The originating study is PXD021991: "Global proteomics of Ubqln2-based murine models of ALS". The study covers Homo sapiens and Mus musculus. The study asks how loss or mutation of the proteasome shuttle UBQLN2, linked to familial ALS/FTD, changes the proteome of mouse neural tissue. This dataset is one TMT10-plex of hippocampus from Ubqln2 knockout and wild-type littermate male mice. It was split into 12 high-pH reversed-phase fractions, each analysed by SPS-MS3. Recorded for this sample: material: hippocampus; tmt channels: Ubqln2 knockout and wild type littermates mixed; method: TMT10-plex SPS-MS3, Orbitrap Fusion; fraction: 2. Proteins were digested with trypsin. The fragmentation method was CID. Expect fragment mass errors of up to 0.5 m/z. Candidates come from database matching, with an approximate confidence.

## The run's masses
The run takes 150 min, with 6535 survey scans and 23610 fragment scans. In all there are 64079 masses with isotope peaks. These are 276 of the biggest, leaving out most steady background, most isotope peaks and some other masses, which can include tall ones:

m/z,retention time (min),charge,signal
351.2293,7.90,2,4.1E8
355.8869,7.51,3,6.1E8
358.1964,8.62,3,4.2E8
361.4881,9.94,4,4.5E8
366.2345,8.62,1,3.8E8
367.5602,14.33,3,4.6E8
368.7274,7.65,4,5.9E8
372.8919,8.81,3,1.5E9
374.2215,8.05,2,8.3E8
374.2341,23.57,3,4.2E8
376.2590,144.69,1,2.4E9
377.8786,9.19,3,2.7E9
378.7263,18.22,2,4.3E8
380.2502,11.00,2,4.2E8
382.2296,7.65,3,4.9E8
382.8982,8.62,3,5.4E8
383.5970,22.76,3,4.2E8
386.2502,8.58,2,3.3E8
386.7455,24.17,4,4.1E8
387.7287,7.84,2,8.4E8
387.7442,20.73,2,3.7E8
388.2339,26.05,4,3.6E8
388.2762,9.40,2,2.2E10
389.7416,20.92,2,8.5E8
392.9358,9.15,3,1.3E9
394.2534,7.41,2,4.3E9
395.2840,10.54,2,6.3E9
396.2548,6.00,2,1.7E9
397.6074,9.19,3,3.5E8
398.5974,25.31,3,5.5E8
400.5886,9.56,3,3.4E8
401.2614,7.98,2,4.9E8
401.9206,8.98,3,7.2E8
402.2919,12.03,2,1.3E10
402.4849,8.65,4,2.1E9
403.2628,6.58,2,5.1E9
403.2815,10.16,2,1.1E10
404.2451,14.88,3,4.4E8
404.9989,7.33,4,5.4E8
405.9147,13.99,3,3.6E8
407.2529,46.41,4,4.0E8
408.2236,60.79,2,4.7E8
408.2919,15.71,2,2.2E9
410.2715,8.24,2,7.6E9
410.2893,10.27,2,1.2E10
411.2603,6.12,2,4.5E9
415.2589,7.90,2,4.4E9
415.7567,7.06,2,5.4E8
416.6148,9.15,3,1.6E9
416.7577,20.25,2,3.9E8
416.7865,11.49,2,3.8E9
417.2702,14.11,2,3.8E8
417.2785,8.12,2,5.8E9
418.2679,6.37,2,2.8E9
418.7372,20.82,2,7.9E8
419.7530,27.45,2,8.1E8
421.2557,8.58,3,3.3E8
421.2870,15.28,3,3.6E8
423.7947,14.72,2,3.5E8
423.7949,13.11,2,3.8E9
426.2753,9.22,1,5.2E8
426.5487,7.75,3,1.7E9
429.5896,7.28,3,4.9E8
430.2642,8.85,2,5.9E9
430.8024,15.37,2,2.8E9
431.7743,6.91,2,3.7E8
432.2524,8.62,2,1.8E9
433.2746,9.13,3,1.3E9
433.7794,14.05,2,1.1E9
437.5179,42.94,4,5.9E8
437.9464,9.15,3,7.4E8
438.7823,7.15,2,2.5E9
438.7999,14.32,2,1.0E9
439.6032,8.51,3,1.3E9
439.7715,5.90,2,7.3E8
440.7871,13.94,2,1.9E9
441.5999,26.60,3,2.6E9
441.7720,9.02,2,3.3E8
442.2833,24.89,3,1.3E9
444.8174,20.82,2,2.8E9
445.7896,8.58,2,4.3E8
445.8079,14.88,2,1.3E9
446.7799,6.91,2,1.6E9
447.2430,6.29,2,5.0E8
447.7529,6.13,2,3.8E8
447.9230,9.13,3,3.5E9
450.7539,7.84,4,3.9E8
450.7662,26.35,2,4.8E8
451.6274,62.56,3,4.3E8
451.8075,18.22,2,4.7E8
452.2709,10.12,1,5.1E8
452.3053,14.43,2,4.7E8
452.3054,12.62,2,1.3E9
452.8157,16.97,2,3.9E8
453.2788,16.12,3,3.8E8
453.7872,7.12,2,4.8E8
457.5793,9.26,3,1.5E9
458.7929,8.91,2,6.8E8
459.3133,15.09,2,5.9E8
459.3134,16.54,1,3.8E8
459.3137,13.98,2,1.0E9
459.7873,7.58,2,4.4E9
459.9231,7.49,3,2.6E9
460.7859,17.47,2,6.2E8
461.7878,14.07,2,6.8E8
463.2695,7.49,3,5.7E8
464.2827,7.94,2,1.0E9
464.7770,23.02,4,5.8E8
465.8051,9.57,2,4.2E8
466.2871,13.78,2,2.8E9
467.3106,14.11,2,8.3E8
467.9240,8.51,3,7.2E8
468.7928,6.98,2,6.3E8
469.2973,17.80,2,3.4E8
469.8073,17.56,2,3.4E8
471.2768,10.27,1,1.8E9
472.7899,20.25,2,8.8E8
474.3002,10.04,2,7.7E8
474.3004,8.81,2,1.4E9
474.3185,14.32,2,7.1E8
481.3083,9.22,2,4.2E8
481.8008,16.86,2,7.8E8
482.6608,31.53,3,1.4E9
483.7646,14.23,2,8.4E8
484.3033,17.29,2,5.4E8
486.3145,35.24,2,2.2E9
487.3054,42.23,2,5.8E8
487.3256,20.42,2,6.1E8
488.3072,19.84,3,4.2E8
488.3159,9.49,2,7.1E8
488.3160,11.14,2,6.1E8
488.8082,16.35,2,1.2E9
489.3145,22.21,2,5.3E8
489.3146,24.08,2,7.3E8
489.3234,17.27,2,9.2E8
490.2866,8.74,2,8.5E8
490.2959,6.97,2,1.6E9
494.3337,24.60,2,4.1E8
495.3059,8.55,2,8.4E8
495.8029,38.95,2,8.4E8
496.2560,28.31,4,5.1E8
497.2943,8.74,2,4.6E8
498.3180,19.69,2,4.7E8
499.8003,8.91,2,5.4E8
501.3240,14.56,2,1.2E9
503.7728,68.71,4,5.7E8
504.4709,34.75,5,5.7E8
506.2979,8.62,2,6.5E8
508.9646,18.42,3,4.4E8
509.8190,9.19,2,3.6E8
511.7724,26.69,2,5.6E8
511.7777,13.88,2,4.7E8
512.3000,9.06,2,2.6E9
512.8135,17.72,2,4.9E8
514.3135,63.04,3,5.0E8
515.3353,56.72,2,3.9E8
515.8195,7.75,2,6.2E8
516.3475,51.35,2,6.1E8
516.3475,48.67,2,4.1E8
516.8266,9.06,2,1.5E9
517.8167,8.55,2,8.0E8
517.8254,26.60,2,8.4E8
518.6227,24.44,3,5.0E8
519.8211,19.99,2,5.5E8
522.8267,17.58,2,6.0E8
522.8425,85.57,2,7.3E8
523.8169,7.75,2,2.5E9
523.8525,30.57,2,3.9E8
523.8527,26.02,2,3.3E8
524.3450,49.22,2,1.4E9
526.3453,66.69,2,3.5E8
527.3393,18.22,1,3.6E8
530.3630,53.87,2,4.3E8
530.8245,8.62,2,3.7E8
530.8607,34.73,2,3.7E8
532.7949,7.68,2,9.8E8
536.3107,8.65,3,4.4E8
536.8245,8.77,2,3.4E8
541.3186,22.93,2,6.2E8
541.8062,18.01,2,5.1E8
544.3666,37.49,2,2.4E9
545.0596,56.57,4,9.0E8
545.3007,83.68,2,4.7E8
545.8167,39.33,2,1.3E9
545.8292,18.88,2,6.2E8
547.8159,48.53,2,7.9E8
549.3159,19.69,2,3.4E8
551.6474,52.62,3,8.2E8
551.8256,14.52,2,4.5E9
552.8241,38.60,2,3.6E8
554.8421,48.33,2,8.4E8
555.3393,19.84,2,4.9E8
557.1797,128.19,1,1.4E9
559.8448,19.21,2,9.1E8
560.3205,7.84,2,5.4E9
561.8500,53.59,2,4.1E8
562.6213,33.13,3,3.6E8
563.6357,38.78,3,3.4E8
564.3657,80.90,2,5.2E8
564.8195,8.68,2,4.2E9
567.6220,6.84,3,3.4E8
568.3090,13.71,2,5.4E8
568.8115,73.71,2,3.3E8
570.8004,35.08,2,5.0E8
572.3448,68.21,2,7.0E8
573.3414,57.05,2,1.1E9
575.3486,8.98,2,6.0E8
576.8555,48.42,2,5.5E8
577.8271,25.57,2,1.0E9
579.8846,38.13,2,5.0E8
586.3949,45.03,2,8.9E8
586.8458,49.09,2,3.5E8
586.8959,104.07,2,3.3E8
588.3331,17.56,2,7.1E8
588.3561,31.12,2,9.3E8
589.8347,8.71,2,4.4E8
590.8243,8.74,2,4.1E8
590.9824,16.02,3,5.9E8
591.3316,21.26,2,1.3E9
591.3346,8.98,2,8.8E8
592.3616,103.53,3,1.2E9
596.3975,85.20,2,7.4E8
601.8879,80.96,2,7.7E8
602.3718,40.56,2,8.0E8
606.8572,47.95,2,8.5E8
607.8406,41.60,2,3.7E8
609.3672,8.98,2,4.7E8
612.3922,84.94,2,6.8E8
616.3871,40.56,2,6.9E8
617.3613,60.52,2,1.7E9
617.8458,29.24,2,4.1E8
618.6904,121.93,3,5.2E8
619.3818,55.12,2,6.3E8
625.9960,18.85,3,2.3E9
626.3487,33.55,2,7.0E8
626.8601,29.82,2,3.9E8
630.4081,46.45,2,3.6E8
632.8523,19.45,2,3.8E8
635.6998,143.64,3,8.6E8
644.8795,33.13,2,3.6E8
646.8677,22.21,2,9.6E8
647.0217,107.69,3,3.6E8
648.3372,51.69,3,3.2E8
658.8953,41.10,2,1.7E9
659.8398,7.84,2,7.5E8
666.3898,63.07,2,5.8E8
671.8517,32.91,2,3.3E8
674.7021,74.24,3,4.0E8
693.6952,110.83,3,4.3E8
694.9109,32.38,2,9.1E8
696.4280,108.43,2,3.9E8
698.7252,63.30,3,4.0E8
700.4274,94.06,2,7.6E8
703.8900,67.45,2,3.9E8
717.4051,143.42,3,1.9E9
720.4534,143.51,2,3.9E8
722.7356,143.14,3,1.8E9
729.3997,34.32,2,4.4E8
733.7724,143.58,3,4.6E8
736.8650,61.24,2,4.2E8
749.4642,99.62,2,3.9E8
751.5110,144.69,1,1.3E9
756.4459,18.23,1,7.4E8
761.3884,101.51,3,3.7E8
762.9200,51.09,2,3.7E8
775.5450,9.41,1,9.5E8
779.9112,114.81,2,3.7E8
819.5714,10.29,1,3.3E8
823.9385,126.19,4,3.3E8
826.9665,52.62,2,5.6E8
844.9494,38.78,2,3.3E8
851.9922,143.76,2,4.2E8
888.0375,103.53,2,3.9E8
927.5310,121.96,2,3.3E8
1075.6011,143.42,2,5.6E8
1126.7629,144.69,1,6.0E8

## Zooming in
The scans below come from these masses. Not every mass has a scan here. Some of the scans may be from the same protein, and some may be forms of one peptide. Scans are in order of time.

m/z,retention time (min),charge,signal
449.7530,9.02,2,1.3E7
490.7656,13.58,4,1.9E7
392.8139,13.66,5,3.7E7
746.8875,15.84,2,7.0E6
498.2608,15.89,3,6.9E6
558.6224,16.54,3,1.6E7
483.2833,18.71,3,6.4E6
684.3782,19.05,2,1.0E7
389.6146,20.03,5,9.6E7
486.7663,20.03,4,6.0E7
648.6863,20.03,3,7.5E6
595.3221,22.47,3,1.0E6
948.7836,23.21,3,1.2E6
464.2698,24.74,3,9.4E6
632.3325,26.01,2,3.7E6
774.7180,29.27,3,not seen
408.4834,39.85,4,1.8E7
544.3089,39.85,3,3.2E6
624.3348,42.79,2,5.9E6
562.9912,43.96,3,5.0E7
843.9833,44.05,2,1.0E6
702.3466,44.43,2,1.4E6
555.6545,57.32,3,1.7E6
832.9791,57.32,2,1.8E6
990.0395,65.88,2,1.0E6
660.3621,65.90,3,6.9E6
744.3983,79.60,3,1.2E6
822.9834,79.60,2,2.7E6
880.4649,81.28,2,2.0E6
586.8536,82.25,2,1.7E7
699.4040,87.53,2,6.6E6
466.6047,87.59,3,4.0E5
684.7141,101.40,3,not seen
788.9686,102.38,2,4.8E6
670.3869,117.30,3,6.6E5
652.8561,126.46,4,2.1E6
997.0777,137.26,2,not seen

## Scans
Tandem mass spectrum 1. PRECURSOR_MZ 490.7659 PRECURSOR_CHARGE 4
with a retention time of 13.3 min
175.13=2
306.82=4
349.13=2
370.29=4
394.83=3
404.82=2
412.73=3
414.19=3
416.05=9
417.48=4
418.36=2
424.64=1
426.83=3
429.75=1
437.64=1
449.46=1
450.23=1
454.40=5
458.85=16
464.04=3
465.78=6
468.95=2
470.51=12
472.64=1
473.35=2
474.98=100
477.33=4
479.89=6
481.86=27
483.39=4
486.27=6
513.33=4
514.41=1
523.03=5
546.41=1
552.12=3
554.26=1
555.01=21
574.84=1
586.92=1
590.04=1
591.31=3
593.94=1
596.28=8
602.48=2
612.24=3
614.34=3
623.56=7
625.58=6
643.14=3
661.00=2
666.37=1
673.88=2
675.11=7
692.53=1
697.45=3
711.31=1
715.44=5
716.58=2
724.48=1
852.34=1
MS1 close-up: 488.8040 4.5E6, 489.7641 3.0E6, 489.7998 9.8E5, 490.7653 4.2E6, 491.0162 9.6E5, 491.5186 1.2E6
Possible peptides:
1) (+229.16)-ALVTTHHLM(+15.99)VHGNER - very high, 99%
From: Clathrin coat assembly protein AP180 (Snap91, Q61548)
Annotation:
m/z 474.98: y4
m/z 612.24: y5
m/z 555.01: y9(2+)
m/z 416.05: y10(3+)
m/z 673.88: y11(2+)
m/z 414.19: b2
m/z 513.33: b3
m/z 614.34: b4
m/z 715.44: b5
m/z 426.83: b6(2+)
m/z 625.58: b9(2+)
m/z 675.11: b10(2+)
m/z 697.45: b5-H2O
m/z 514.41: b3 M+1
m/z 716.58: b5 M+1

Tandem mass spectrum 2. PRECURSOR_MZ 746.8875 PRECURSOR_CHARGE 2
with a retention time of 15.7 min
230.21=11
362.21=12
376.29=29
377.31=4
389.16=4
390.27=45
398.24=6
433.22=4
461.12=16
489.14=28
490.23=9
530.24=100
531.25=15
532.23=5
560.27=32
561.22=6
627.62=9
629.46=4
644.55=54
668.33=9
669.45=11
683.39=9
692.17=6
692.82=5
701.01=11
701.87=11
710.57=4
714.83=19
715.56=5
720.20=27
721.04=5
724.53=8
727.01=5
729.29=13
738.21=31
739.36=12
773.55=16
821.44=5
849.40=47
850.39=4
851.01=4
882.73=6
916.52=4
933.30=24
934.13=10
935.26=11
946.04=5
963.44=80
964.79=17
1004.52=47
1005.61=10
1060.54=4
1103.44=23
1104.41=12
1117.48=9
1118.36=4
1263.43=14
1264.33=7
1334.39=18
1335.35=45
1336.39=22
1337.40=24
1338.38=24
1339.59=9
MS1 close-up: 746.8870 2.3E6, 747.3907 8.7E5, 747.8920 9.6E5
Possible peptides:
1) (+229.16)-C(+57.02)VAC(+57.02)ENPGK(+229.16) - very high, 99%
From: E3 SUMO-protein ligase RanBP2 (Ranbp2, Q9ERU9)
Annotation:
m/z 376.29: y1
m/z 433.22: y2
m/z 530.24: y3
m/z 644.55: y4
m/z 773.55: y5
m/z 933.30: y6
m/z 1004.52: y7
m/z 1103.44: y8
m/z 390.27: b1
m/z 489.14: b2
m/z 560.27: b3
m/z 720.20: b4
m/z 849.40: b5
m/z 963.44: b6
m/z 1060.54: b7
m/z 1117.48: b8
m/z 916.52: y6-NH3
m/z 362.21: a1
m/z 461.12: a2
m/z 821.44: a5
m/z 738.21: precursor-H2O(2+)
m/z 377.31: y1 M+1
m/z 490.23: b2 M+1
m/z 531.25: y3 M+1
m/z 561.22: b3 M+1
m/z 721.04: b4 M+1
m/z 850.39: b5 M+1
m/z 934.13: y6 M+1
m/z 1005.61: y7 M+1
m/z 1104.41: y8 M+1
m/z 1118.36: b8 M+1

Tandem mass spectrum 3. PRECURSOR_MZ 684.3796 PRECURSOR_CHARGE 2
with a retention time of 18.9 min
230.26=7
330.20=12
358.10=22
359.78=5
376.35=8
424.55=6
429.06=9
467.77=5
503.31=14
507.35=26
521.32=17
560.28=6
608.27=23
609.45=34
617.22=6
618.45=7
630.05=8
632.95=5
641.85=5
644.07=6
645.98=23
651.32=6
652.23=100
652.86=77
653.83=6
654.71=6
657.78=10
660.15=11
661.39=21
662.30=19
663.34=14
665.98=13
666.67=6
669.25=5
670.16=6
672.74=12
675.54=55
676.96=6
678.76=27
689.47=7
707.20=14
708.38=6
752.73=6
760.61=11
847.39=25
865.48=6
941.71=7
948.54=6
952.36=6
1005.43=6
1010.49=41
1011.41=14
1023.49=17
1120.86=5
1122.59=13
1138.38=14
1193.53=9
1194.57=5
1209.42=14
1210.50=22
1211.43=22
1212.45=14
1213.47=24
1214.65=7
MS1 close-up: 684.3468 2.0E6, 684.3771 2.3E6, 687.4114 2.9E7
Possible peptides:
1) (+229.16)-QYSVTGSAVAR - very high, 99%
From: Clathrin coat assembly protein AP180 (Snap91, Q61548)
Annotation:
m/z 560.28: y6
m/z 661.39: y7
m/z 760.61: y8
m/z 847.39: y9
m/z 1010.49: y10
m/z 358.10: b1
m/z 521.32: b2
m/z 608.27: b3
m/z 707.20: b4
m/z 865.48: b6
m/z 952.36: b7
m/z 1023.49: b8
m/z 1122.59: b9
m/z 1193.53: b10
m/z 689.47: b4-H2O
m/z 1005.43: b8-H2O
m/z 330.20: a1
m/z 503.31: y5 or b2-H2O
m/z 675.54: precursor-H2O(2+)
m/z 708.38: b4 M+1
m/z 1011.41: y10 M+1
m/z 1194.57: b10 M+1

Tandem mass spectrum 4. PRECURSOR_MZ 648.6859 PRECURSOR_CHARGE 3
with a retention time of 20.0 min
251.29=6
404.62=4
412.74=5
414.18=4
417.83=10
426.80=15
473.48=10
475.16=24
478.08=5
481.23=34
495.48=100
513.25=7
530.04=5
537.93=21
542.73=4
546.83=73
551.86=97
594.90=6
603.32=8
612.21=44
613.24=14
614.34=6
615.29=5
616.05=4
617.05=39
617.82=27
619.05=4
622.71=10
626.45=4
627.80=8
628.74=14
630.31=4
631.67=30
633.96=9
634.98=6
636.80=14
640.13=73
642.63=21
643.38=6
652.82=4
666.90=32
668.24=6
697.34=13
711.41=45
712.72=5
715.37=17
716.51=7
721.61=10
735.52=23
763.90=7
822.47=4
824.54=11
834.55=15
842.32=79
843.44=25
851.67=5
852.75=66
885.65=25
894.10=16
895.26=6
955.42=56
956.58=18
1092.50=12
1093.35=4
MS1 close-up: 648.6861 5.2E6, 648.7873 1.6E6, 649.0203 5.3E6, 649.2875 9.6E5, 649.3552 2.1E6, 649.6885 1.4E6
Compared with scan 1, the neutral mass is about 16.00 Da lighter. Recurring here: scan 1's b2, b3, b5, b6(2+), y4 and y5. Shifted by that mass, divided by the ion's charge: that scan's b10(2+) to 666.90, y9(2+) to 546.83.
Possible peptides:
1) (+229.16)-ALVTTHHLMVHGNER - very high, 99%
From: Clathrin coat assembly protein AP180 (Snap91, Q61548)
Annotation:
m/z 475.16: y4
m/z 612.21: y5
m/z 711.41: y6
m/z 842.32: y7
m/z 955.42: y8
m/z 1092.50: y9
m/z 546.83: y9(2+)
m/z 822.47: y14(2+)
m/z 414.18: b2
m/z 513.25: b3
m/z 715.37: b5
m/z 426.80: b6(2+)
m/z 495.48: b7(2+)
m/z 551.86: b8(2+)
m/z 617.05: b9(2+)
m/z 666.90: b10(2+)
m/z 735.52: b11(2+)
m/z 763.90: b12(2+)
m/z 885.65: b14(2+)
m/z 412.74: y7-H2O(2+)
m/z 537.93: y9-H2O(2+)
m/z 697.34: b5-H2O
m/z 834.55: b6-H2O
m/z 642.63: precursor-H2O(3+)
m/z 613.24: y5 M+1
m/z 843.44: y7 M+1
m/z 956.58: y8 M+1
m/z 1093.35: y9 M+1

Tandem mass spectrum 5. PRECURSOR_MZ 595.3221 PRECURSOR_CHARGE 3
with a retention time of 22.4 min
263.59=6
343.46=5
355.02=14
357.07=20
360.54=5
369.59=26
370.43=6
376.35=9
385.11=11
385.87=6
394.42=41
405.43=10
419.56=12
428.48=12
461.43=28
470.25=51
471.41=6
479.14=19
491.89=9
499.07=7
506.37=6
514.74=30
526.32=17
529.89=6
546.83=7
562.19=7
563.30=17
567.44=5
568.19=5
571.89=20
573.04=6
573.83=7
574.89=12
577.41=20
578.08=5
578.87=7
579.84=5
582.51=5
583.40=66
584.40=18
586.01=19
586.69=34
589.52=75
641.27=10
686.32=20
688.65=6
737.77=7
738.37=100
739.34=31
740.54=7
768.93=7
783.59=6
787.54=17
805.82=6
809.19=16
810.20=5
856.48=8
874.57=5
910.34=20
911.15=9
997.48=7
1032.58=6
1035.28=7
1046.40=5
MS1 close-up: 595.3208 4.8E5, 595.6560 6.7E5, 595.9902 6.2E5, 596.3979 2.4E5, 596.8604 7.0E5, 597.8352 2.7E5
Possible peptides:
1) (+229.16)-ALGTNTSTAPN(+0.98)HTLR - very high, 98%
From: E3 SUMO-protein ligase RanBP2 (Ranbp2, Q9ERU9)
Annotation:
m/z 526.32: y4
m/z 263.59: y4(2+)
m/z 641.27: y5
m/z 738.37: y6
m/z 369.59: y6(2+)
m/z 809.19: y7
m/z 405.43: y7(2+)
m/z 910.34: y8
m/z 997.48: y9
m/z 686.32: b5
m/z 787.54: b6
m/z 394.42: b6(2+)
m/z 874.57: b7
m/z 1046.40: b9
m/z 856.48: b7-H2O
m/z 479.14: b8-H2O(2+)
m/z 514.74: b9-H2O(2+)
m/z 563.30: b10-H2O(2+)
m/z 589.52: precursor-H2O(3+)
m/z 739.34: y6 M+1
m/z 810.20: y7 M+1
m/z 911.15: y8 M+1

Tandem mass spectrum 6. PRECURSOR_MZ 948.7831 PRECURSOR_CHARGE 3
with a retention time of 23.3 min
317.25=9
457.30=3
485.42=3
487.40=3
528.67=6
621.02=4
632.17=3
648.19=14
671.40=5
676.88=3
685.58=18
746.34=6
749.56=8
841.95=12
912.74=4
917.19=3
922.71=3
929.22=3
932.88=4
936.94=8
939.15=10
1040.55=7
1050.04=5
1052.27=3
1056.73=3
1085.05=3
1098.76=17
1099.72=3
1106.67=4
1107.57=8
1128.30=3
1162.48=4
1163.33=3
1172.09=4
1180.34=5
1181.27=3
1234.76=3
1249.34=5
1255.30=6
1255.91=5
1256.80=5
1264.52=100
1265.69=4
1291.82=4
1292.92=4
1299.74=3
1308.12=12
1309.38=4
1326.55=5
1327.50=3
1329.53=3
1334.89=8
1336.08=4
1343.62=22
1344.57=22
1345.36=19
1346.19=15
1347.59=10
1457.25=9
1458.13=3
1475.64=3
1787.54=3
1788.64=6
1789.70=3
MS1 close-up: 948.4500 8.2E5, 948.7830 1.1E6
Possible peptides:
1) (+229.16)-SPAFGGPGRPSEQPSPC(+57.02)QEGSQGGSR via the M+1 peak - low, 45%
2) (+229.16)-SPAFGGPGRPSEQ(+0.98)PSPC(+57.02)QEGSQGGSR - low, 40%
Either deamidation, or the instrument picked a heavier isotope.
From: Protein capicua homolog (Cic, Q924A2)
Annotation for the first candidate:
m/z 648.19: y7
m/z 1162.48: y11
m/z 1249.34: y12
m/z 1787.54: y17
m/z 1106.67: y22(2+)
m/z 1264.52: y25(2+)
m/z 317.25: b1
m/z 632.17: b4
m/z 746.34: b6
m/z 685.58: b12(2+)
m/z 749.56: b13(2+)
m/z 1098.76: b19(2+)
m/z 1234.76: b22(2+)
m/z 1291.82: b24(2+)
m/z 671.40: b5-H2O
m/z 457.30: a3
m/z 1163.33: y11 M+1

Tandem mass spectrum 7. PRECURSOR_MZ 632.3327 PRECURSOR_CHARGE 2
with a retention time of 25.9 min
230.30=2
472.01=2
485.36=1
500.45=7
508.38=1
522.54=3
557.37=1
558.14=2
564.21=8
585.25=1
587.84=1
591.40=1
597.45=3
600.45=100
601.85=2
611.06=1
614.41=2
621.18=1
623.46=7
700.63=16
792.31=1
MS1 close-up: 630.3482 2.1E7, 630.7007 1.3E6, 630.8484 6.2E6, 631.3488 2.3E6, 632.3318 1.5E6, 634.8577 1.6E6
Possible peptides:
1) (+229.16)-LELDGGQM(+15.99)R - high, 90%
From: Neurexin-2 (Nrxn2, E9Q7X7)
Annotation:
m/z 564.21: y5
m/z 472.01: b2
m/z 700.63: b4
m/z 623.46: precursor-H2O(2+)

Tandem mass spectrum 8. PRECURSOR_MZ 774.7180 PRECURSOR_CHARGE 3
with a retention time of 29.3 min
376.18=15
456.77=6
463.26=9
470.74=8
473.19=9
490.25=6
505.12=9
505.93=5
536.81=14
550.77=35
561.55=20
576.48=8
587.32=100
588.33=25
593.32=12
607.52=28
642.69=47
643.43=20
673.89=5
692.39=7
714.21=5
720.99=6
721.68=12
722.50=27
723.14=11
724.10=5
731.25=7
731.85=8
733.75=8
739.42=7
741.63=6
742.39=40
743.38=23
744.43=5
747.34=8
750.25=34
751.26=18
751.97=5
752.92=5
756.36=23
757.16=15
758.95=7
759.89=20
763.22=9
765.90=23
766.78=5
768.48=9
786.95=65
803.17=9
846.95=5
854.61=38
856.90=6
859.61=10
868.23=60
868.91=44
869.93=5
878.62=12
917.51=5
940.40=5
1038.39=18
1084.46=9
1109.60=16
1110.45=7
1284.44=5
Possible peptides:
1) (+229.16)-NEASATHC(+57.02)IAC(+57.02)QYPNK(+229.16) - very high, 99%
From: E3 SUMO-protein ligase RanBP2 (Ranbp2, Q9ERU9)
Annotation:
m/z 376.18: y1
m/z 490.25: y2
m/z 587.32: y3
m/z 750.25: y4
m/z 878.62: y5
m/z 1038.39: y6
m/z 1109.60: y7
m/z 473.19: b2
m/z 803.17: b6
m/z 940.40: b7
m/z 470.74: b7(2+)
m/z 550.77: b8(2+)
m/z 607.52: b9(2+)
m/z 1284.44: b10
m/z 642.69: b10(2+)
m/z 723.14: b11(2+)
m/z 786.95: b12(2+)
m/z 868.23: b13(2+)
m/z 859.61: b13-H2O(2+)
m/z 588.33: y3 M+1
m/z 751.26: y4 M+1
m/z 1110.45: y7 M+1

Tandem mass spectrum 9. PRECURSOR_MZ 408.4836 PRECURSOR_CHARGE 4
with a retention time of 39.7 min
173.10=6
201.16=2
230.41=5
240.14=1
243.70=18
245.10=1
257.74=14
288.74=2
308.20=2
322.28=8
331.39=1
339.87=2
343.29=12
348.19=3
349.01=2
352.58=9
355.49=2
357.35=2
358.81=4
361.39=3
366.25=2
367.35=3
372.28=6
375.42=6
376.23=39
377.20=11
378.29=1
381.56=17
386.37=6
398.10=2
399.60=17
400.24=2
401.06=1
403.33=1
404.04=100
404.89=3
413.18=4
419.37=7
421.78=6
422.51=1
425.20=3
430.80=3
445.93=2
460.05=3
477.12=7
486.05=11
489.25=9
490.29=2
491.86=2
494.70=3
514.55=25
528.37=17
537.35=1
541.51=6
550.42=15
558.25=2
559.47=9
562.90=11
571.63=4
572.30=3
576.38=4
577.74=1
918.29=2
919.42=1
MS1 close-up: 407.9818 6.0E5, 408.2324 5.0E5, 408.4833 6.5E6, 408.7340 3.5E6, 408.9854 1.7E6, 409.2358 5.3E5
Possible peptides:
1) (+229.16)-FHEQFHSLK(+229.16) - very high, 99%
From: Huntingtin-interacting protein 1-related protein (Hip1r, Q9JKY5)
Annotation:
m/z 376.23: y1
m/z 489.25: y2
m/z 576.38: y3
m/z 430.80: y5(2+)
m/z 494.70: y6(2+)
m/z 559.47: y7(2+)
m/z 257.74: b2(2+)
m/z 322.28: b3(2+)
m/z 386.37: b4(2+)
m/z 918.29: b5
m/z 528.37: b6(2+)
m/z 352.58: b6(3+)
m/z 381.56: b7(3+)
m/z 558.25: y3-H2O
m/z 550.42: y7-H2O(2+)
m/z 562.90: b7-H2O(2+)
m/z 404.04: precursor-H2O(4+)
m/z 490.29: y2 M+1
m/z 919.42: b5 M+1

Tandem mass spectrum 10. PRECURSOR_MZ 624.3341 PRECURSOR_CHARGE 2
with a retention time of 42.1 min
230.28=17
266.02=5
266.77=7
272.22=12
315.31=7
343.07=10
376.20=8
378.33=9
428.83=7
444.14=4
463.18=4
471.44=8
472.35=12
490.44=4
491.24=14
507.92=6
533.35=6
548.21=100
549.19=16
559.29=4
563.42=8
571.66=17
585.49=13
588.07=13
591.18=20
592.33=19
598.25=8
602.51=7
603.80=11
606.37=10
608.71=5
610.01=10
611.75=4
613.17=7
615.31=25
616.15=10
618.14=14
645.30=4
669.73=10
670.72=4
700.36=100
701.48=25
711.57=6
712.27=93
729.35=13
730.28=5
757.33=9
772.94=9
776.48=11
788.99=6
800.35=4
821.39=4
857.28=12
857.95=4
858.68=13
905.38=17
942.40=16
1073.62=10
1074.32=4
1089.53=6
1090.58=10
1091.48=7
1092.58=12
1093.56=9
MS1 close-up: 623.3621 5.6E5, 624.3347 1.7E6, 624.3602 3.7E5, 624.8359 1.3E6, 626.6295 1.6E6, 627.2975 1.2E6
Compared with scan 7, this peptide measures about 16.00 Da lighter. Shared peaks include that scan's b2 and b4. Moved by the same mass: scan 7's y5 to 548.21.
Possible peptides:
1) (+229.16)-LELDGGQMR - very high, 99%
From: Neurexin-2 (Nrxn2, E9Q7X7)
Annotation:
m/z 491.24: y4
m/z 548.21: y5
m/z 776.48: y7
m/z 905.38: y8
m/z 343.07: b1
m/z 472.35: b2
m/z 585.49: b3
m/z 700.36: b4
m/z 757.33: b5
m/z 942.40: b7
m/z 1073.62: b8
m/z 645.30: y6-H2O
m/z 315.31: a1
m/z 615.31: precursor-H2O(2+)
m/z 549.19: y5 M+1
m/z 701.48: b4 M+1

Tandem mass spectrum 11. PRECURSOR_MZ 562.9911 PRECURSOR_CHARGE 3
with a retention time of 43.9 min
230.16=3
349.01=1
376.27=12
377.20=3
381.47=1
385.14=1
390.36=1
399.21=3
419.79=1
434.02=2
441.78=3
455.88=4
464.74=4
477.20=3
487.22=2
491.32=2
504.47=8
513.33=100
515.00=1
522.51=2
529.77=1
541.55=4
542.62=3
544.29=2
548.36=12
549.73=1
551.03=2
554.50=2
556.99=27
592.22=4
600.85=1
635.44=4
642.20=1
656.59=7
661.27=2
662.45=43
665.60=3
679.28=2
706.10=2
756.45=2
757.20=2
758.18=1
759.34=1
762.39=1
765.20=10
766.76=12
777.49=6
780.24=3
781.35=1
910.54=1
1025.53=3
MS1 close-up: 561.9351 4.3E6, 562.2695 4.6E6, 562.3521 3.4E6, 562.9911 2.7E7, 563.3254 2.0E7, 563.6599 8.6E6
Possible peptides:
1) (+229.16)-RFYTIDTGQK(+229.16) - very high, 99%
From: Oxidation resistance protein 1 (Oxr1, Q4KMM3)
Annotation:
m/z 376.27: y1
m/z 662.45: y4
m/z 777.49: y5
m/z 399.21: b4(2+)
m/z 910.54: b5
m/z 455.88: b5(2+)
m/z 1025.53: b6
m/z 513.33: b6(2+)
m/z 592.22: b8(2+)
m/z 656.59: b9(2+)
m/z 556.99: precursor-H2O(3+)
m/z 377.20: y1 M+1

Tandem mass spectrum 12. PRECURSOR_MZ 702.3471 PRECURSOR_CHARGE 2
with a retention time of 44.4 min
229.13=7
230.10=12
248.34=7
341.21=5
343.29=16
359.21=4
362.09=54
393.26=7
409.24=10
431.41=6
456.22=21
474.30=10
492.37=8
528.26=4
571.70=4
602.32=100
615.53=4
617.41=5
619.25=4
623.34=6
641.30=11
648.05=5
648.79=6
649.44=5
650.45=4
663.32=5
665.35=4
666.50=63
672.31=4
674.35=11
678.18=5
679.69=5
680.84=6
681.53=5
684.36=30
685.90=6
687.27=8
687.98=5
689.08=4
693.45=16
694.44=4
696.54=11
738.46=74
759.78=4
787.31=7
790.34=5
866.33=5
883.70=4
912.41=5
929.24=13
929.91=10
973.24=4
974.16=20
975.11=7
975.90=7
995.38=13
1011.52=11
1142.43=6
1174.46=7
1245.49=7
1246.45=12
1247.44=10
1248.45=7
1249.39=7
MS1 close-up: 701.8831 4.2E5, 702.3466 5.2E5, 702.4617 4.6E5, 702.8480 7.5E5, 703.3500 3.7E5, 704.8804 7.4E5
Possible peptides:
1) (+229.16)-YVMDQEFSR - very high, 99%
From: Disks large homolog 5 (Dlg5, E9Q9R9)
Annotation:
m/z 409.24: y3
m/z 666.50: y5
m/z 912.41: y7
m/z 1011.52: y8
m/z 393.26: b1
m/z 492.37: b2
m/z 623.34: b3
m/z 738.46: b4
m/z 866.33: b5
m/z 995.38: b6
m/z 649.44: y5-NH3
m/z 474.30: b2-H2O
m/z 693.45: precursor-H2O(2+)

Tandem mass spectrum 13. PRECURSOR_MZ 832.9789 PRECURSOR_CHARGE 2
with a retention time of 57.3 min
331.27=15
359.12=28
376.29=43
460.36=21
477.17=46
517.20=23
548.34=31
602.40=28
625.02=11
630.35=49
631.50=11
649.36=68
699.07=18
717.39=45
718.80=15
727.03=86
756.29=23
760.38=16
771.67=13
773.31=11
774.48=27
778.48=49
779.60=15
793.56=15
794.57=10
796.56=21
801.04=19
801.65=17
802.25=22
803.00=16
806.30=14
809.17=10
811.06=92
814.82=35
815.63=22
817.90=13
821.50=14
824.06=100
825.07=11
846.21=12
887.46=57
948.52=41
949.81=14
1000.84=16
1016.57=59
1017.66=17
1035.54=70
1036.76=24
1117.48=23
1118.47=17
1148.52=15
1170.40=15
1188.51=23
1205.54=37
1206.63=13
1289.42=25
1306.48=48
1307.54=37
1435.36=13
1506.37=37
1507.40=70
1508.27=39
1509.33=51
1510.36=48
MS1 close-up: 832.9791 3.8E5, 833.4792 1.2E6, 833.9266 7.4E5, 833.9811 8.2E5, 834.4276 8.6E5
Possible peptides:
1) (+229.16)-ETGLSGLETATK(+229.16) - very high, 99%
From: Oxidation resistance protein 1 (Oxr1, Q4KMM3)
Annotation:
m/z 376.29: y1
m/z 477.17: y2
m/z 548.34: y3
m/z 649.36: y4
m/z 778.48: y5
m/z 948.52: y7
m/z 1035.54: y8
m/z 1148.52: y9
m/z 1205.54: y10
m/z 359.12: b1
m/z 517.20: b3
m/z 630.35: b4
m/z 717.39: b5
m/z 774.48: b6
m/z 887.46: b7
m/z 1016.57: b8
m/z 1117.48: b9
m/z 1188.51: b10
m/z 760.38: y5-H2O
m/z 756.29: b6-H2O
m/z 331.27: a1
m/z 602.40: a4
m/z 460.36: b2 or y2-NH3
m/z 824.06: precursor-H2O(2+)
m/z 631.50: b4 M+1
m/z 779.60: y5 M+1
m/z 1017.66: b8 M+1
m/z 1118.47: b9 M+1
m/z 1206.63: y10 M+1

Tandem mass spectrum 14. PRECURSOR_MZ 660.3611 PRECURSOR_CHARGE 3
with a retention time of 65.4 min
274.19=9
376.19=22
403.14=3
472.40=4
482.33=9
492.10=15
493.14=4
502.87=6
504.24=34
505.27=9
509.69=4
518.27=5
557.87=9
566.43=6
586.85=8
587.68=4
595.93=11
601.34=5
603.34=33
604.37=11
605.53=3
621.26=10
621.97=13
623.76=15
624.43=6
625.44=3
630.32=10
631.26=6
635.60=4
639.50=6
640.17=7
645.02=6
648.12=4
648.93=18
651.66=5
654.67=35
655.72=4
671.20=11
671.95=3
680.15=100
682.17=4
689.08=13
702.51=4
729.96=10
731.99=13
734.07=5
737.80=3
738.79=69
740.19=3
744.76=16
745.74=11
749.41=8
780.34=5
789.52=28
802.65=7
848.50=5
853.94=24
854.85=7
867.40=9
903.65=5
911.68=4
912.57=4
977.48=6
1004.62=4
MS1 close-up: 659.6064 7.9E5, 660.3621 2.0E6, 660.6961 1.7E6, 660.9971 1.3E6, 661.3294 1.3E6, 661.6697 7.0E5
Possible peptides:
1) (+229.16)-ILDDSDSNTSVVQK(+229.16) - high, 90%
From: E3 SUMO-protein ligase RanBP2 (Ranbp2, Q9ERU9)
Annotation:
m/z 376.19: y1
m/z 504.24: y2
m/z 603.34: y3
m/z 702.51: y4
m/z 789.52: y5
m/z 1004.62: y7
m/z 502.87: y7(2+)
m/z 595.93: b9(2+)
m/z 689.08: b11(2+)
m/z 738.79: b12(2+)
m/z 630.32: b10-H2O(2+)
m/z 680.15: b11-H2O(2+)
m/z 654.67: precursor-H2O(3+)
m/z 505.27: y2 M+1
m/z 604.37: y3 M+1

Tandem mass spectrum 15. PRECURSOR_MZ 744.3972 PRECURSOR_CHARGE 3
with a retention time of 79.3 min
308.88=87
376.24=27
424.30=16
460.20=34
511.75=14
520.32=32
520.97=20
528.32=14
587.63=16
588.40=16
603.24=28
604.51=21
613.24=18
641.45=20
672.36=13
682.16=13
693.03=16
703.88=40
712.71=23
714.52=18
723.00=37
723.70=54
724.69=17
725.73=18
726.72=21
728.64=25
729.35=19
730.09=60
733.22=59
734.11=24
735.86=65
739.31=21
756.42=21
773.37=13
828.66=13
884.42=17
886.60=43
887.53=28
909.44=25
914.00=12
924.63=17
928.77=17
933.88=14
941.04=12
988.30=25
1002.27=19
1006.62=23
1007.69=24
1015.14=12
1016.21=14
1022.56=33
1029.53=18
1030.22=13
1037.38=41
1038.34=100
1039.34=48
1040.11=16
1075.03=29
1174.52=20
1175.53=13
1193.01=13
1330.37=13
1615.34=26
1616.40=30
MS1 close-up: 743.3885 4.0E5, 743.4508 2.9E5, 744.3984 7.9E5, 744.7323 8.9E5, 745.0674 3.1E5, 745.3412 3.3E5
Possible peptides:
1) (+229.16)-GGALITYTWPPNDRPSTR - high, 90%
From: Neurexin-2 (Nrxn2, E9Q7X7)
Annotation:
m/z 460.20: y4
m/z 308.88: y5(2+)
m/z 520.32: y9(2+)
m/z 909.44: y15(2+)
m/z 528.32: b4
m/z 641.45: b5
m/z 1006.62: b8
m/z 886.60: b14(2+)
m/z 1029.53: b17(2+)
m/z 1174.52: b9-H2O
m/z 613.24: y10(2+) or a5
m/z 1175.53: b9-H2O M+1

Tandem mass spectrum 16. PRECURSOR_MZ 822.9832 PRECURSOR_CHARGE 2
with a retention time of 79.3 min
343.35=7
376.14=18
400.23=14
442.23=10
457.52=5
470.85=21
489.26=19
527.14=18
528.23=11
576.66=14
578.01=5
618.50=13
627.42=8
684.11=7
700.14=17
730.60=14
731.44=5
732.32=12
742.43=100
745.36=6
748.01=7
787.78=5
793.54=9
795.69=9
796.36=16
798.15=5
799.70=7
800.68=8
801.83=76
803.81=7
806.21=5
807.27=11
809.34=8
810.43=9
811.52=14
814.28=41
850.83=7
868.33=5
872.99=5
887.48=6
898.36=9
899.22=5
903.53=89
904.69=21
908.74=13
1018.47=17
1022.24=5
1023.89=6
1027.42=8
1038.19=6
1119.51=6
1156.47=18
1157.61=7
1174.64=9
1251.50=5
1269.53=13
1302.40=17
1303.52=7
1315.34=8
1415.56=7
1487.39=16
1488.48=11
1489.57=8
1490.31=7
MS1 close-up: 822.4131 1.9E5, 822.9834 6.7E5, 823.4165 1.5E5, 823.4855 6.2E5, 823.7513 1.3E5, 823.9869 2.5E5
Possible peptides:
1) (+229.16)-LGAGVDGVEEIK(+229.16) - very high, 99%
From: Ribosomal protein S6 kinase alpha-2 (Rps6ka2, Q9WUT3)
Annotation:
m/z 376.14: y1
m/z 489.26: y2
m/z 618.50: y3
m/z 903.53: y6
m/z 1018.47: y7
m/z 1174.64: y9
m/z 1302.40: y11
m/z 343.35: b1
m/z 400.23: b2
m/z 627.42: b5
m/z 742.43: b6
m/z 898.36: b8
m/z 1027.42: b9
m/z 1156.47: b10
m/z 1269.53: b11
m/z 1251.50: b11-H2O
m/z 814.28: precursor-H2O(2+)
m/z 899.22: b8 M+1
m/z 904.69: y6 M+1
m/z 1303.52: y11 M+1

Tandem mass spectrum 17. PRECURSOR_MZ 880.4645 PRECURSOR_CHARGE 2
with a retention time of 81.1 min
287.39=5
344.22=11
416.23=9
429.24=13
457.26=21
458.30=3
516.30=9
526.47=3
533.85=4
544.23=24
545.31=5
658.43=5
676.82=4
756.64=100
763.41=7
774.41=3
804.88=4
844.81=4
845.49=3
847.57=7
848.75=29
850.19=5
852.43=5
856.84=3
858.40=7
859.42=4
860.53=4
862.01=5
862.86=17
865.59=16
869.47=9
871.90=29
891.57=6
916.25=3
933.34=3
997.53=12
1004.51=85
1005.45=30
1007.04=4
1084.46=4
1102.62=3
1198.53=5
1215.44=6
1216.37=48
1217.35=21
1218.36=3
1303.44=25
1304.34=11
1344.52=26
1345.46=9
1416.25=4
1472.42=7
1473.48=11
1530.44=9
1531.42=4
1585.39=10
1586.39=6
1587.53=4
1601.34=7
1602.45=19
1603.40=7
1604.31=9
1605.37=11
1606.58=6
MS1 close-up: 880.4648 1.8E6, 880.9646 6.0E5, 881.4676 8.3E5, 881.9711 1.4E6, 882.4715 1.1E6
Possible peptides:
1) (+229.16)-GGLSPDLQSMEQIR - very high, 99%
From: Serine/threonine-protein phosphatase PP1-alpha catalytic subunit (Ppp1ca, P62137) (or a close relative)
Annotation:
m/z 416.23: y3
m/z 763.41: y6
m/z 891.57: y7
m/z 1004.51: y8
m/z 1216.37: y10
m/z 1303.44: y11
m/z 1473.48: y13
m/z 344.22: b2
m/z 457.26: b3
m/z 544.23: b4
m/z 756.64: b6
m/z 869.47: b7
m/z 997.53: b8
m/z 1084.46: b9
m/z 1215.44: b10
m/z 1344.52: b11
m/z 429.24: a3
m/z 516.30: a4
m/z 458.30: b3 M+1
m/z 1005.45: y8 M+1
m/z 1217.35: y10 M+1
m/z 1304.34: y11 M+1
m/z 1345.46: b11 M+1

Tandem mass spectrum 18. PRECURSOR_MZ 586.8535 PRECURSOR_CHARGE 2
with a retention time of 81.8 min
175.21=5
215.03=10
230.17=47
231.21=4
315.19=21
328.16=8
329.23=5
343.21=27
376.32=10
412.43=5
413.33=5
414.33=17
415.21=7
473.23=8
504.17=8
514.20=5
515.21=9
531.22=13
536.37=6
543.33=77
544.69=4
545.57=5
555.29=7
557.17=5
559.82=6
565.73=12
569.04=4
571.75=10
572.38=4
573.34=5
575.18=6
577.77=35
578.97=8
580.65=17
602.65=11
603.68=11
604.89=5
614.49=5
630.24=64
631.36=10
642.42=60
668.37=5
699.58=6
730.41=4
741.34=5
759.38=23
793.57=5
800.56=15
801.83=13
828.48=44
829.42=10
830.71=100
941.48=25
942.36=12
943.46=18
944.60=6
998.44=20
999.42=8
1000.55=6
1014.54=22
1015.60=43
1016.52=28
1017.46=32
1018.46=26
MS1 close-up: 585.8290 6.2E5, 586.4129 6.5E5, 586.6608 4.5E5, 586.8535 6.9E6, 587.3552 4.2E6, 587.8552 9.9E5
Possible peptides:
1) (+229.16)-IAEVWIGR - very high, 99%
From: Purine-rich element-binding protein gamma (Purg, Q8R4E6)
Annotation:
m/z 175.21: y1
m/z 531.22: y4
m/z 630.24: y5
m/z 759.38: y6
m/z 830.71: y7
m/z 343.21: b1
m/z 414.33: b2
m/z 543.33: b3
m/z 642.42: b4
m/z 828.48: b5
m/z 941.48: b6
m/z 998.44: b7
m/z 215.03: y2-NH3
m/z 328.16: y3-NH3
m/z 514.20: y4-NH3
m/z 741.34: y6-H2O
m/z 315.19: a1
m/z 515.21: a3
m/z 577.77: precursor-H2O(2+)
m/z 631.36: y5 M+1
m/z 829.42: b5 M+1
m/z 942.36: b6 M+1
m/z 999.42: b7 M+1

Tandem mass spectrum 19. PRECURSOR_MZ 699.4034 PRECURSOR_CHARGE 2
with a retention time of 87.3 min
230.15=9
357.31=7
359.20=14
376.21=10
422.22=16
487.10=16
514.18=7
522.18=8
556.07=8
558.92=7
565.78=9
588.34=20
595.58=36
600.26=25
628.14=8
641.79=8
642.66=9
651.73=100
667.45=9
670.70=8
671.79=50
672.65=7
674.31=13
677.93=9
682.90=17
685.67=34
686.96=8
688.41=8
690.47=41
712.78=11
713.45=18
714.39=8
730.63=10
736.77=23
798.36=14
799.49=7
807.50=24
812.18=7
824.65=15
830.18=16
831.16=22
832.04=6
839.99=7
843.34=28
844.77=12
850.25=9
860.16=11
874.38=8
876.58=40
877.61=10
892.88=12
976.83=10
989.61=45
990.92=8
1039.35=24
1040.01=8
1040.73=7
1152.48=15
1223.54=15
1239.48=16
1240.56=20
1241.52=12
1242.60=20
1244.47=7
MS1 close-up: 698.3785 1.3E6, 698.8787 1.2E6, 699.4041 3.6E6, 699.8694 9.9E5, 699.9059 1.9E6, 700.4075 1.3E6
Possible peptides:
1) (+229.16)-EQLLYLYAR - very high, 99%
From: Acyl-CoA-binding domain-containing protein 6 (Acbd6, Q9D061)
Annotation:
m/z 522.18: y4
m/z 685.67: y5
m/z 798.36: y6
m/z 1039.35: y8
m/z 359.20: b1
m/z 487.10: b2
m/z 600.26: b3
m/z 713.45: b4
m/z 876.58: b5
m/z 989.61: b6
m/z 1152.48: b7
m/z 1223.54: b8
m/z 690.47: precursor-H2O(2+)
m/z 714.39: b4 M+1
m/z 799.49: y6 M+1
m/z 877.61: b5 M+1

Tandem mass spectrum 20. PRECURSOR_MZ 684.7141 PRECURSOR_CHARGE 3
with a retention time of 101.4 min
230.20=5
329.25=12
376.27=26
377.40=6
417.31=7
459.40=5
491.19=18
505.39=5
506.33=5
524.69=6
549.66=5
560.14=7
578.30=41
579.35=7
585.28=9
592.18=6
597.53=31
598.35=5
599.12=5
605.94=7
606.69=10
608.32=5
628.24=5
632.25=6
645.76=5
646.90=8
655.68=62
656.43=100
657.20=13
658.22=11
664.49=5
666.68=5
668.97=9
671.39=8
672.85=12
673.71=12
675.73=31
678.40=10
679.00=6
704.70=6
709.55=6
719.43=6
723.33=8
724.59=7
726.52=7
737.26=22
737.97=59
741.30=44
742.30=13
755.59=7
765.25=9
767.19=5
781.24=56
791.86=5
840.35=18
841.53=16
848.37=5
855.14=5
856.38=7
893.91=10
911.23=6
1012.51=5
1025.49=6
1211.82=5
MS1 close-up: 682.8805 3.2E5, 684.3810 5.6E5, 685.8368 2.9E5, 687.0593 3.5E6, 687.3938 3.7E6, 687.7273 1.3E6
Possible peptides:
1) (+229.16)-VPGGSPMGVSLVYSDK(+229.16) via the M+1 peak - very high, 99%
From: Protein capicua homolog (Cic, Q924A2)
Annotation:
m/z 376.27: y1
m/z 491.19: y2
m/z 578.30: y3
m/z 741.30: y4
m/z 840.35: y5
m/z 664.49: y10(2+)
m/z 329.25: b1
m/z 606.69: b11(2+)
m/z 655.68: b12(2+)
m/z 737.26: b13(2+)
m/z 781.24: b14(2+)
m/z 723.33: y4-H2O
m/z 597.53: b11-H2O(2+)
m/z 678.40: precursor-H2O(3+)
m/z 377.40: y1 M+1
m/z 579.35: y3 M+1
m/z 742.30: y4 M+1

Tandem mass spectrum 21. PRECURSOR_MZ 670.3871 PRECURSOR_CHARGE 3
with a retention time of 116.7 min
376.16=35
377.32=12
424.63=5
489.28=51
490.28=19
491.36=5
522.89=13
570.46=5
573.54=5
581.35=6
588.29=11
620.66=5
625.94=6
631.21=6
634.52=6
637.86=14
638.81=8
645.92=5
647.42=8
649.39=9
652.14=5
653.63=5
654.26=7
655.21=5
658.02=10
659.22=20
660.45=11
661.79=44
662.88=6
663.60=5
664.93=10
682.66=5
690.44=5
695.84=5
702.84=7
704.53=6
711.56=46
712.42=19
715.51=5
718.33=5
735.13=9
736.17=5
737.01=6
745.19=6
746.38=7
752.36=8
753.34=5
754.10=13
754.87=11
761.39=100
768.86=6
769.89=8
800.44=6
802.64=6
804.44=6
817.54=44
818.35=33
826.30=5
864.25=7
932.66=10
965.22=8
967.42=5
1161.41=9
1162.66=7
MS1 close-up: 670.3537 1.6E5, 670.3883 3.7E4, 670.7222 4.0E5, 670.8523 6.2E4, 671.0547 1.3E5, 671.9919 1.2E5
Possible peptides:
1) (+229.16)-TM(+15.99)TGLDTPVLM(+15.99)VIK(+229.16) - very high, 99%
From: Oxidation resistance protein 1 (Oxr1, Q4KMM3)
Annotation:
m/z 376.16: y1
m/z 489.28: y2
m/z 588.29: y3
m/z 735.13: y4
m/z 864.25: b6
m/z 965.22: b7
m/z 1161.41: b9
m/z 581.35: b9(2+)
m/z 637.86: b10(2+)
m/z 711.56: b11(2+)
m/z 761.39: b12(2+)
m/z 817.54: b13(2+)
m/z 718.33: y4-NH3
m/z 522.89: y7(2+) or b8-H2O(2+)
m/z 377.32: y1 M+1
m/z 490.28: y2 M+1
m/z 736.17: y4 M+1

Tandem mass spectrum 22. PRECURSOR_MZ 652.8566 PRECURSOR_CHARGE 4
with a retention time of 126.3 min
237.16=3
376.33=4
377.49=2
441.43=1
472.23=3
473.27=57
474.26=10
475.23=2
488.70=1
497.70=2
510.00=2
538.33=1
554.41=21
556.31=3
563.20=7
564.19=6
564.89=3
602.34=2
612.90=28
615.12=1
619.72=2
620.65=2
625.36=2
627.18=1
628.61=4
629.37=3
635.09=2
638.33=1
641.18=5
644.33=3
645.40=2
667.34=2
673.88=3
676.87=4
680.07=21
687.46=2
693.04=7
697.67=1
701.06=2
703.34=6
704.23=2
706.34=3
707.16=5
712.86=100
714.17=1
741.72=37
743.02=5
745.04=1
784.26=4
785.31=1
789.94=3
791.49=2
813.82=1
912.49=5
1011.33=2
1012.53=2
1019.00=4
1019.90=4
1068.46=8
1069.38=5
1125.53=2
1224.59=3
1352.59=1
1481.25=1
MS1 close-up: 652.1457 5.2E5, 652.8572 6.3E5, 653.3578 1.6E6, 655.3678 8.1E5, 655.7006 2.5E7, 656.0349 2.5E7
Possible peptides:
1) (+229.16)-GFSFVASSLVQEPSQQDVPK(+229.16) - high, 90%
From: Ribosomal protein S6 kinase alpha-2 (Rps6ka2, Q9WUT3)
Annotation:
m/z 376.33: y1
m/z 473.27: y2
m/z 237.16: y2(2+)
m/z 687.46: y4
m/z 472.23: y6(2+)
m/z 693.04: y10(2+)
m/z 1224.59: b10
m/z 612.90: b10(2+)
m/z 676.87: b11(2+)
m/z 741.72: b12(2+)
m/z 1019.00: b17(2+)
m/z 1068.46: b18(2+)
m/z 554.41: y3-H2O
m/z 912.49: y15-H2O(2+)
m/z 474.26: y2 M+1

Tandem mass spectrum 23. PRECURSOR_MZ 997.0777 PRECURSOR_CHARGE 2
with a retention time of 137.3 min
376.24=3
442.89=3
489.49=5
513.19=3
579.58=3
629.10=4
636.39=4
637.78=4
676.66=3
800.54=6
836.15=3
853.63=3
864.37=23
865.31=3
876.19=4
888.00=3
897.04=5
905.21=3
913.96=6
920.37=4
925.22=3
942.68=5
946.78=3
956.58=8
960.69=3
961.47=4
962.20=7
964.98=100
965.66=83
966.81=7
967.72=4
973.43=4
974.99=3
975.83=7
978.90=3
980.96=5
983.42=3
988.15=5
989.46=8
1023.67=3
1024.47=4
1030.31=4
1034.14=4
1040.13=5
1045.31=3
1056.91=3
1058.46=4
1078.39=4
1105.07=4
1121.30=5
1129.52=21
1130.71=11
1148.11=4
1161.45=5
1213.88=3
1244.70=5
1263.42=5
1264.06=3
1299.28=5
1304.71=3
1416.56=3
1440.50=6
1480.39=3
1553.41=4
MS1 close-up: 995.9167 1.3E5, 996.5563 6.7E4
Relative to scan 21, this peptide measures about 16.00 Da lighter. The peaks in common include that scan's b6, b7, b9, y1 and y2.
Possible peptides:
1) (+229.16)-TM(+15.99)TGLDTPVLMVIK(+229.16) - very high, 98%
From: Oxidation resistance protein 1 (Oxr1, Q4KMM3)
Annotation:
m/z 376.24: y1
m/z 489.49: y2
m/z 1129.52: y8
m/z 1244.70: y9
m/z 636.39: b4
m/z 864.37: b6
m/z 965.66: b7
m/z 1161.45: b9
m/z 865.31: b6 M+1
m/z 966.81: b7 M+1
m/z 1130.71: y8 M+1

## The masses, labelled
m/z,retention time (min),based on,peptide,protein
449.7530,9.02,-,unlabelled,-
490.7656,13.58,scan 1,(+229.16)-ALVTTHHLM(+15.99)VHGNER,Snap91
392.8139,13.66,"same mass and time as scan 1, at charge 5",(+229.16)-ALVTTHHLM(+15.99)VHGNER,Snap91
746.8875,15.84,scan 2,(+229.16)-C(+57.02)VAC(+57.02)ENPGK(+229.16),Ranbp2
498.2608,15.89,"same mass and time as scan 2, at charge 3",(+229.16)-C(+57.02)VAC(+57.02)ENPGK(+229.16),Ranbp2
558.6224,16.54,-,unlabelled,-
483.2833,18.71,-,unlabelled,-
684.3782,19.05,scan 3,(+229.16)-QYSVTGSAVAR,Snap91
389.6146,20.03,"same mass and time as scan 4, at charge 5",(+229.16)-ALVTTHHLMVHGNER,Snap91
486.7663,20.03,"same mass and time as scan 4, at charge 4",(+229.16)-ALVTTHHLMVHGNER,Snap91
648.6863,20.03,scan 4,(+229.16)-ALVTTHHLMVHGNER,Snap91
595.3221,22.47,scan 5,(+229.16)-ALGTNTSTAPN(+0.98)HTLR,Ranbp2
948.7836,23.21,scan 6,(+229.16)-SPAFGGPGRPSEQPSPC(+57.02)QEGSQGGSR via the M+1 peak (uncertain),Cic
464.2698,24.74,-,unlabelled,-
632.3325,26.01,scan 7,(+229.16)-LELDGGQM(+15.99)R,Nrxn2
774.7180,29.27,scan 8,(+229.16)-NEASATHC(+57.02)IAC(+57.02)QYPNK(+229.16),Ranbp2
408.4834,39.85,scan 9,(+229.16)-FHEQFHSLK(+229.16),Hip1r
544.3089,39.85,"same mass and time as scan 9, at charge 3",(+229.16)-FHEQFHSLK(+229.16),Hip1r
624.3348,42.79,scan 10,(+229.16)-LELDGGQMR,Nrxn2
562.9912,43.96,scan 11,(+229.16)-RFYTIDTGQK(+229.16),Oxr1
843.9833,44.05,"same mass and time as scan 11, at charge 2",(+229.16)-RFYTIDTGQK(+229.16),Oxr1
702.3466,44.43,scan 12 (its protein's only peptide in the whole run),(+229.16)-YVMDQEFSR,Dlg5 (rests on one peptide)
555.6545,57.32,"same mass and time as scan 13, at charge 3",(+229.16)-ETGLSGLETATK(+229.16),Oxr1
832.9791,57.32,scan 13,(+229.16)-ETGLSGLETATK(+229.16),Oxr1
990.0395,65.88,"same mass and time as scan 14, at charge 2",(+229.16)-ILDDSDSNTSVVQK(+229.16),Ranbp2
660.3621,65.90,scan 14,(+229.16)-ILDDSDSNTSVVQK(+229.16),Ranbp2
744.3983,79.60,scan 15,(+229.16)-GGALITYTWPPNDRPSTR,Nrxn2
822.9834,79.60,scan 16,(+229.16)-LGAGVDGVEEIK(+229.16),Rps6ka2
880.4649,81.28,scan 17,(+229.16)-GGLSPDLQSMEQIR,Ppp1ca (or a close relative)
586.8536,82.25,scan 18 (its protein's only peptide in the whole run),(+229.16)-IAEVWIGR,Purg (rests on one peptide)
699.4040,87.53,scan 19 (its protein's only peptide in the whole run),(+229.16)-EQLLYLYAR,Acbd6 (rests on one peptide)
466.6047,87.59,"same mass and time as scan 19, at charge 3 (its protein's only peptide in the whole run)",(+229.16)-EQLLYLYAR,Acbd6 (rests on one peptide)
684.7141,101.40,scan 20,(+229.16)-VPGGSPMGVSLVYSDK(+229.16) via the M+1 peak,Cic
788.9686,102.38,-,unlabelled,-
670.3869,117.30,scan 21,(+229.16)-TM(+15.99)TGLDTPVLM(+15.99)VIK(+229.16),Oxr1
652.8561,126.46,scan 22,(+229.16)-GFSFVASSLVQEPSQQDVPK(+229.16),Rps6ka2
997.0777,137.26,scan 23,(+229.16)-TM(+15.99)TGLDTPVLMVIK(+229.16),Oxr1

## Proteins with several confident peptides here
- Scans 1, 3 and 4: 2 peptides of Clathrin coat assembly protein AP180 (Snap91, Q61548). These scans cover residues 14-24 and 78-92 of its 901 residues.
- Scans 2, 5, 8 and 14: 4 peptides of E3 SUMO-protein ligase RanBP2 (Ranbp2, Q9ERU9). These scans cover residues 721-734, 1301-1315, 1489-1497 and 1571-1586 of its 3053 residues.
- Scans 6 and 20: 2 peptides of Protein capicua homolog (Cic, Q924A2). These scans cover residues 426-451 and 1621-1636 of its 2510 residues.
- Scans 7, 10 and 15: 2 peptides of Neurexin-2 (Nrxn2, E9Q7X7). These scans cover residues 783-791 and 1144-1161 of its 1710 residues.
- Scans 11, 13, 21 and 23: 3 peptides of Oxidation resistance protein 1 (Oxr1, Q4KMM3). These scans cover residues 69-78, 404-415 and 747-760 of its 866 residues.
- Scans 16 and 22: 2 peptides of Ribosomal protein S6 kinase alpha-2 (Rps6ka2, Q9WUT3). These scans cover residues 302-313 and 375-394 of its 733 residues.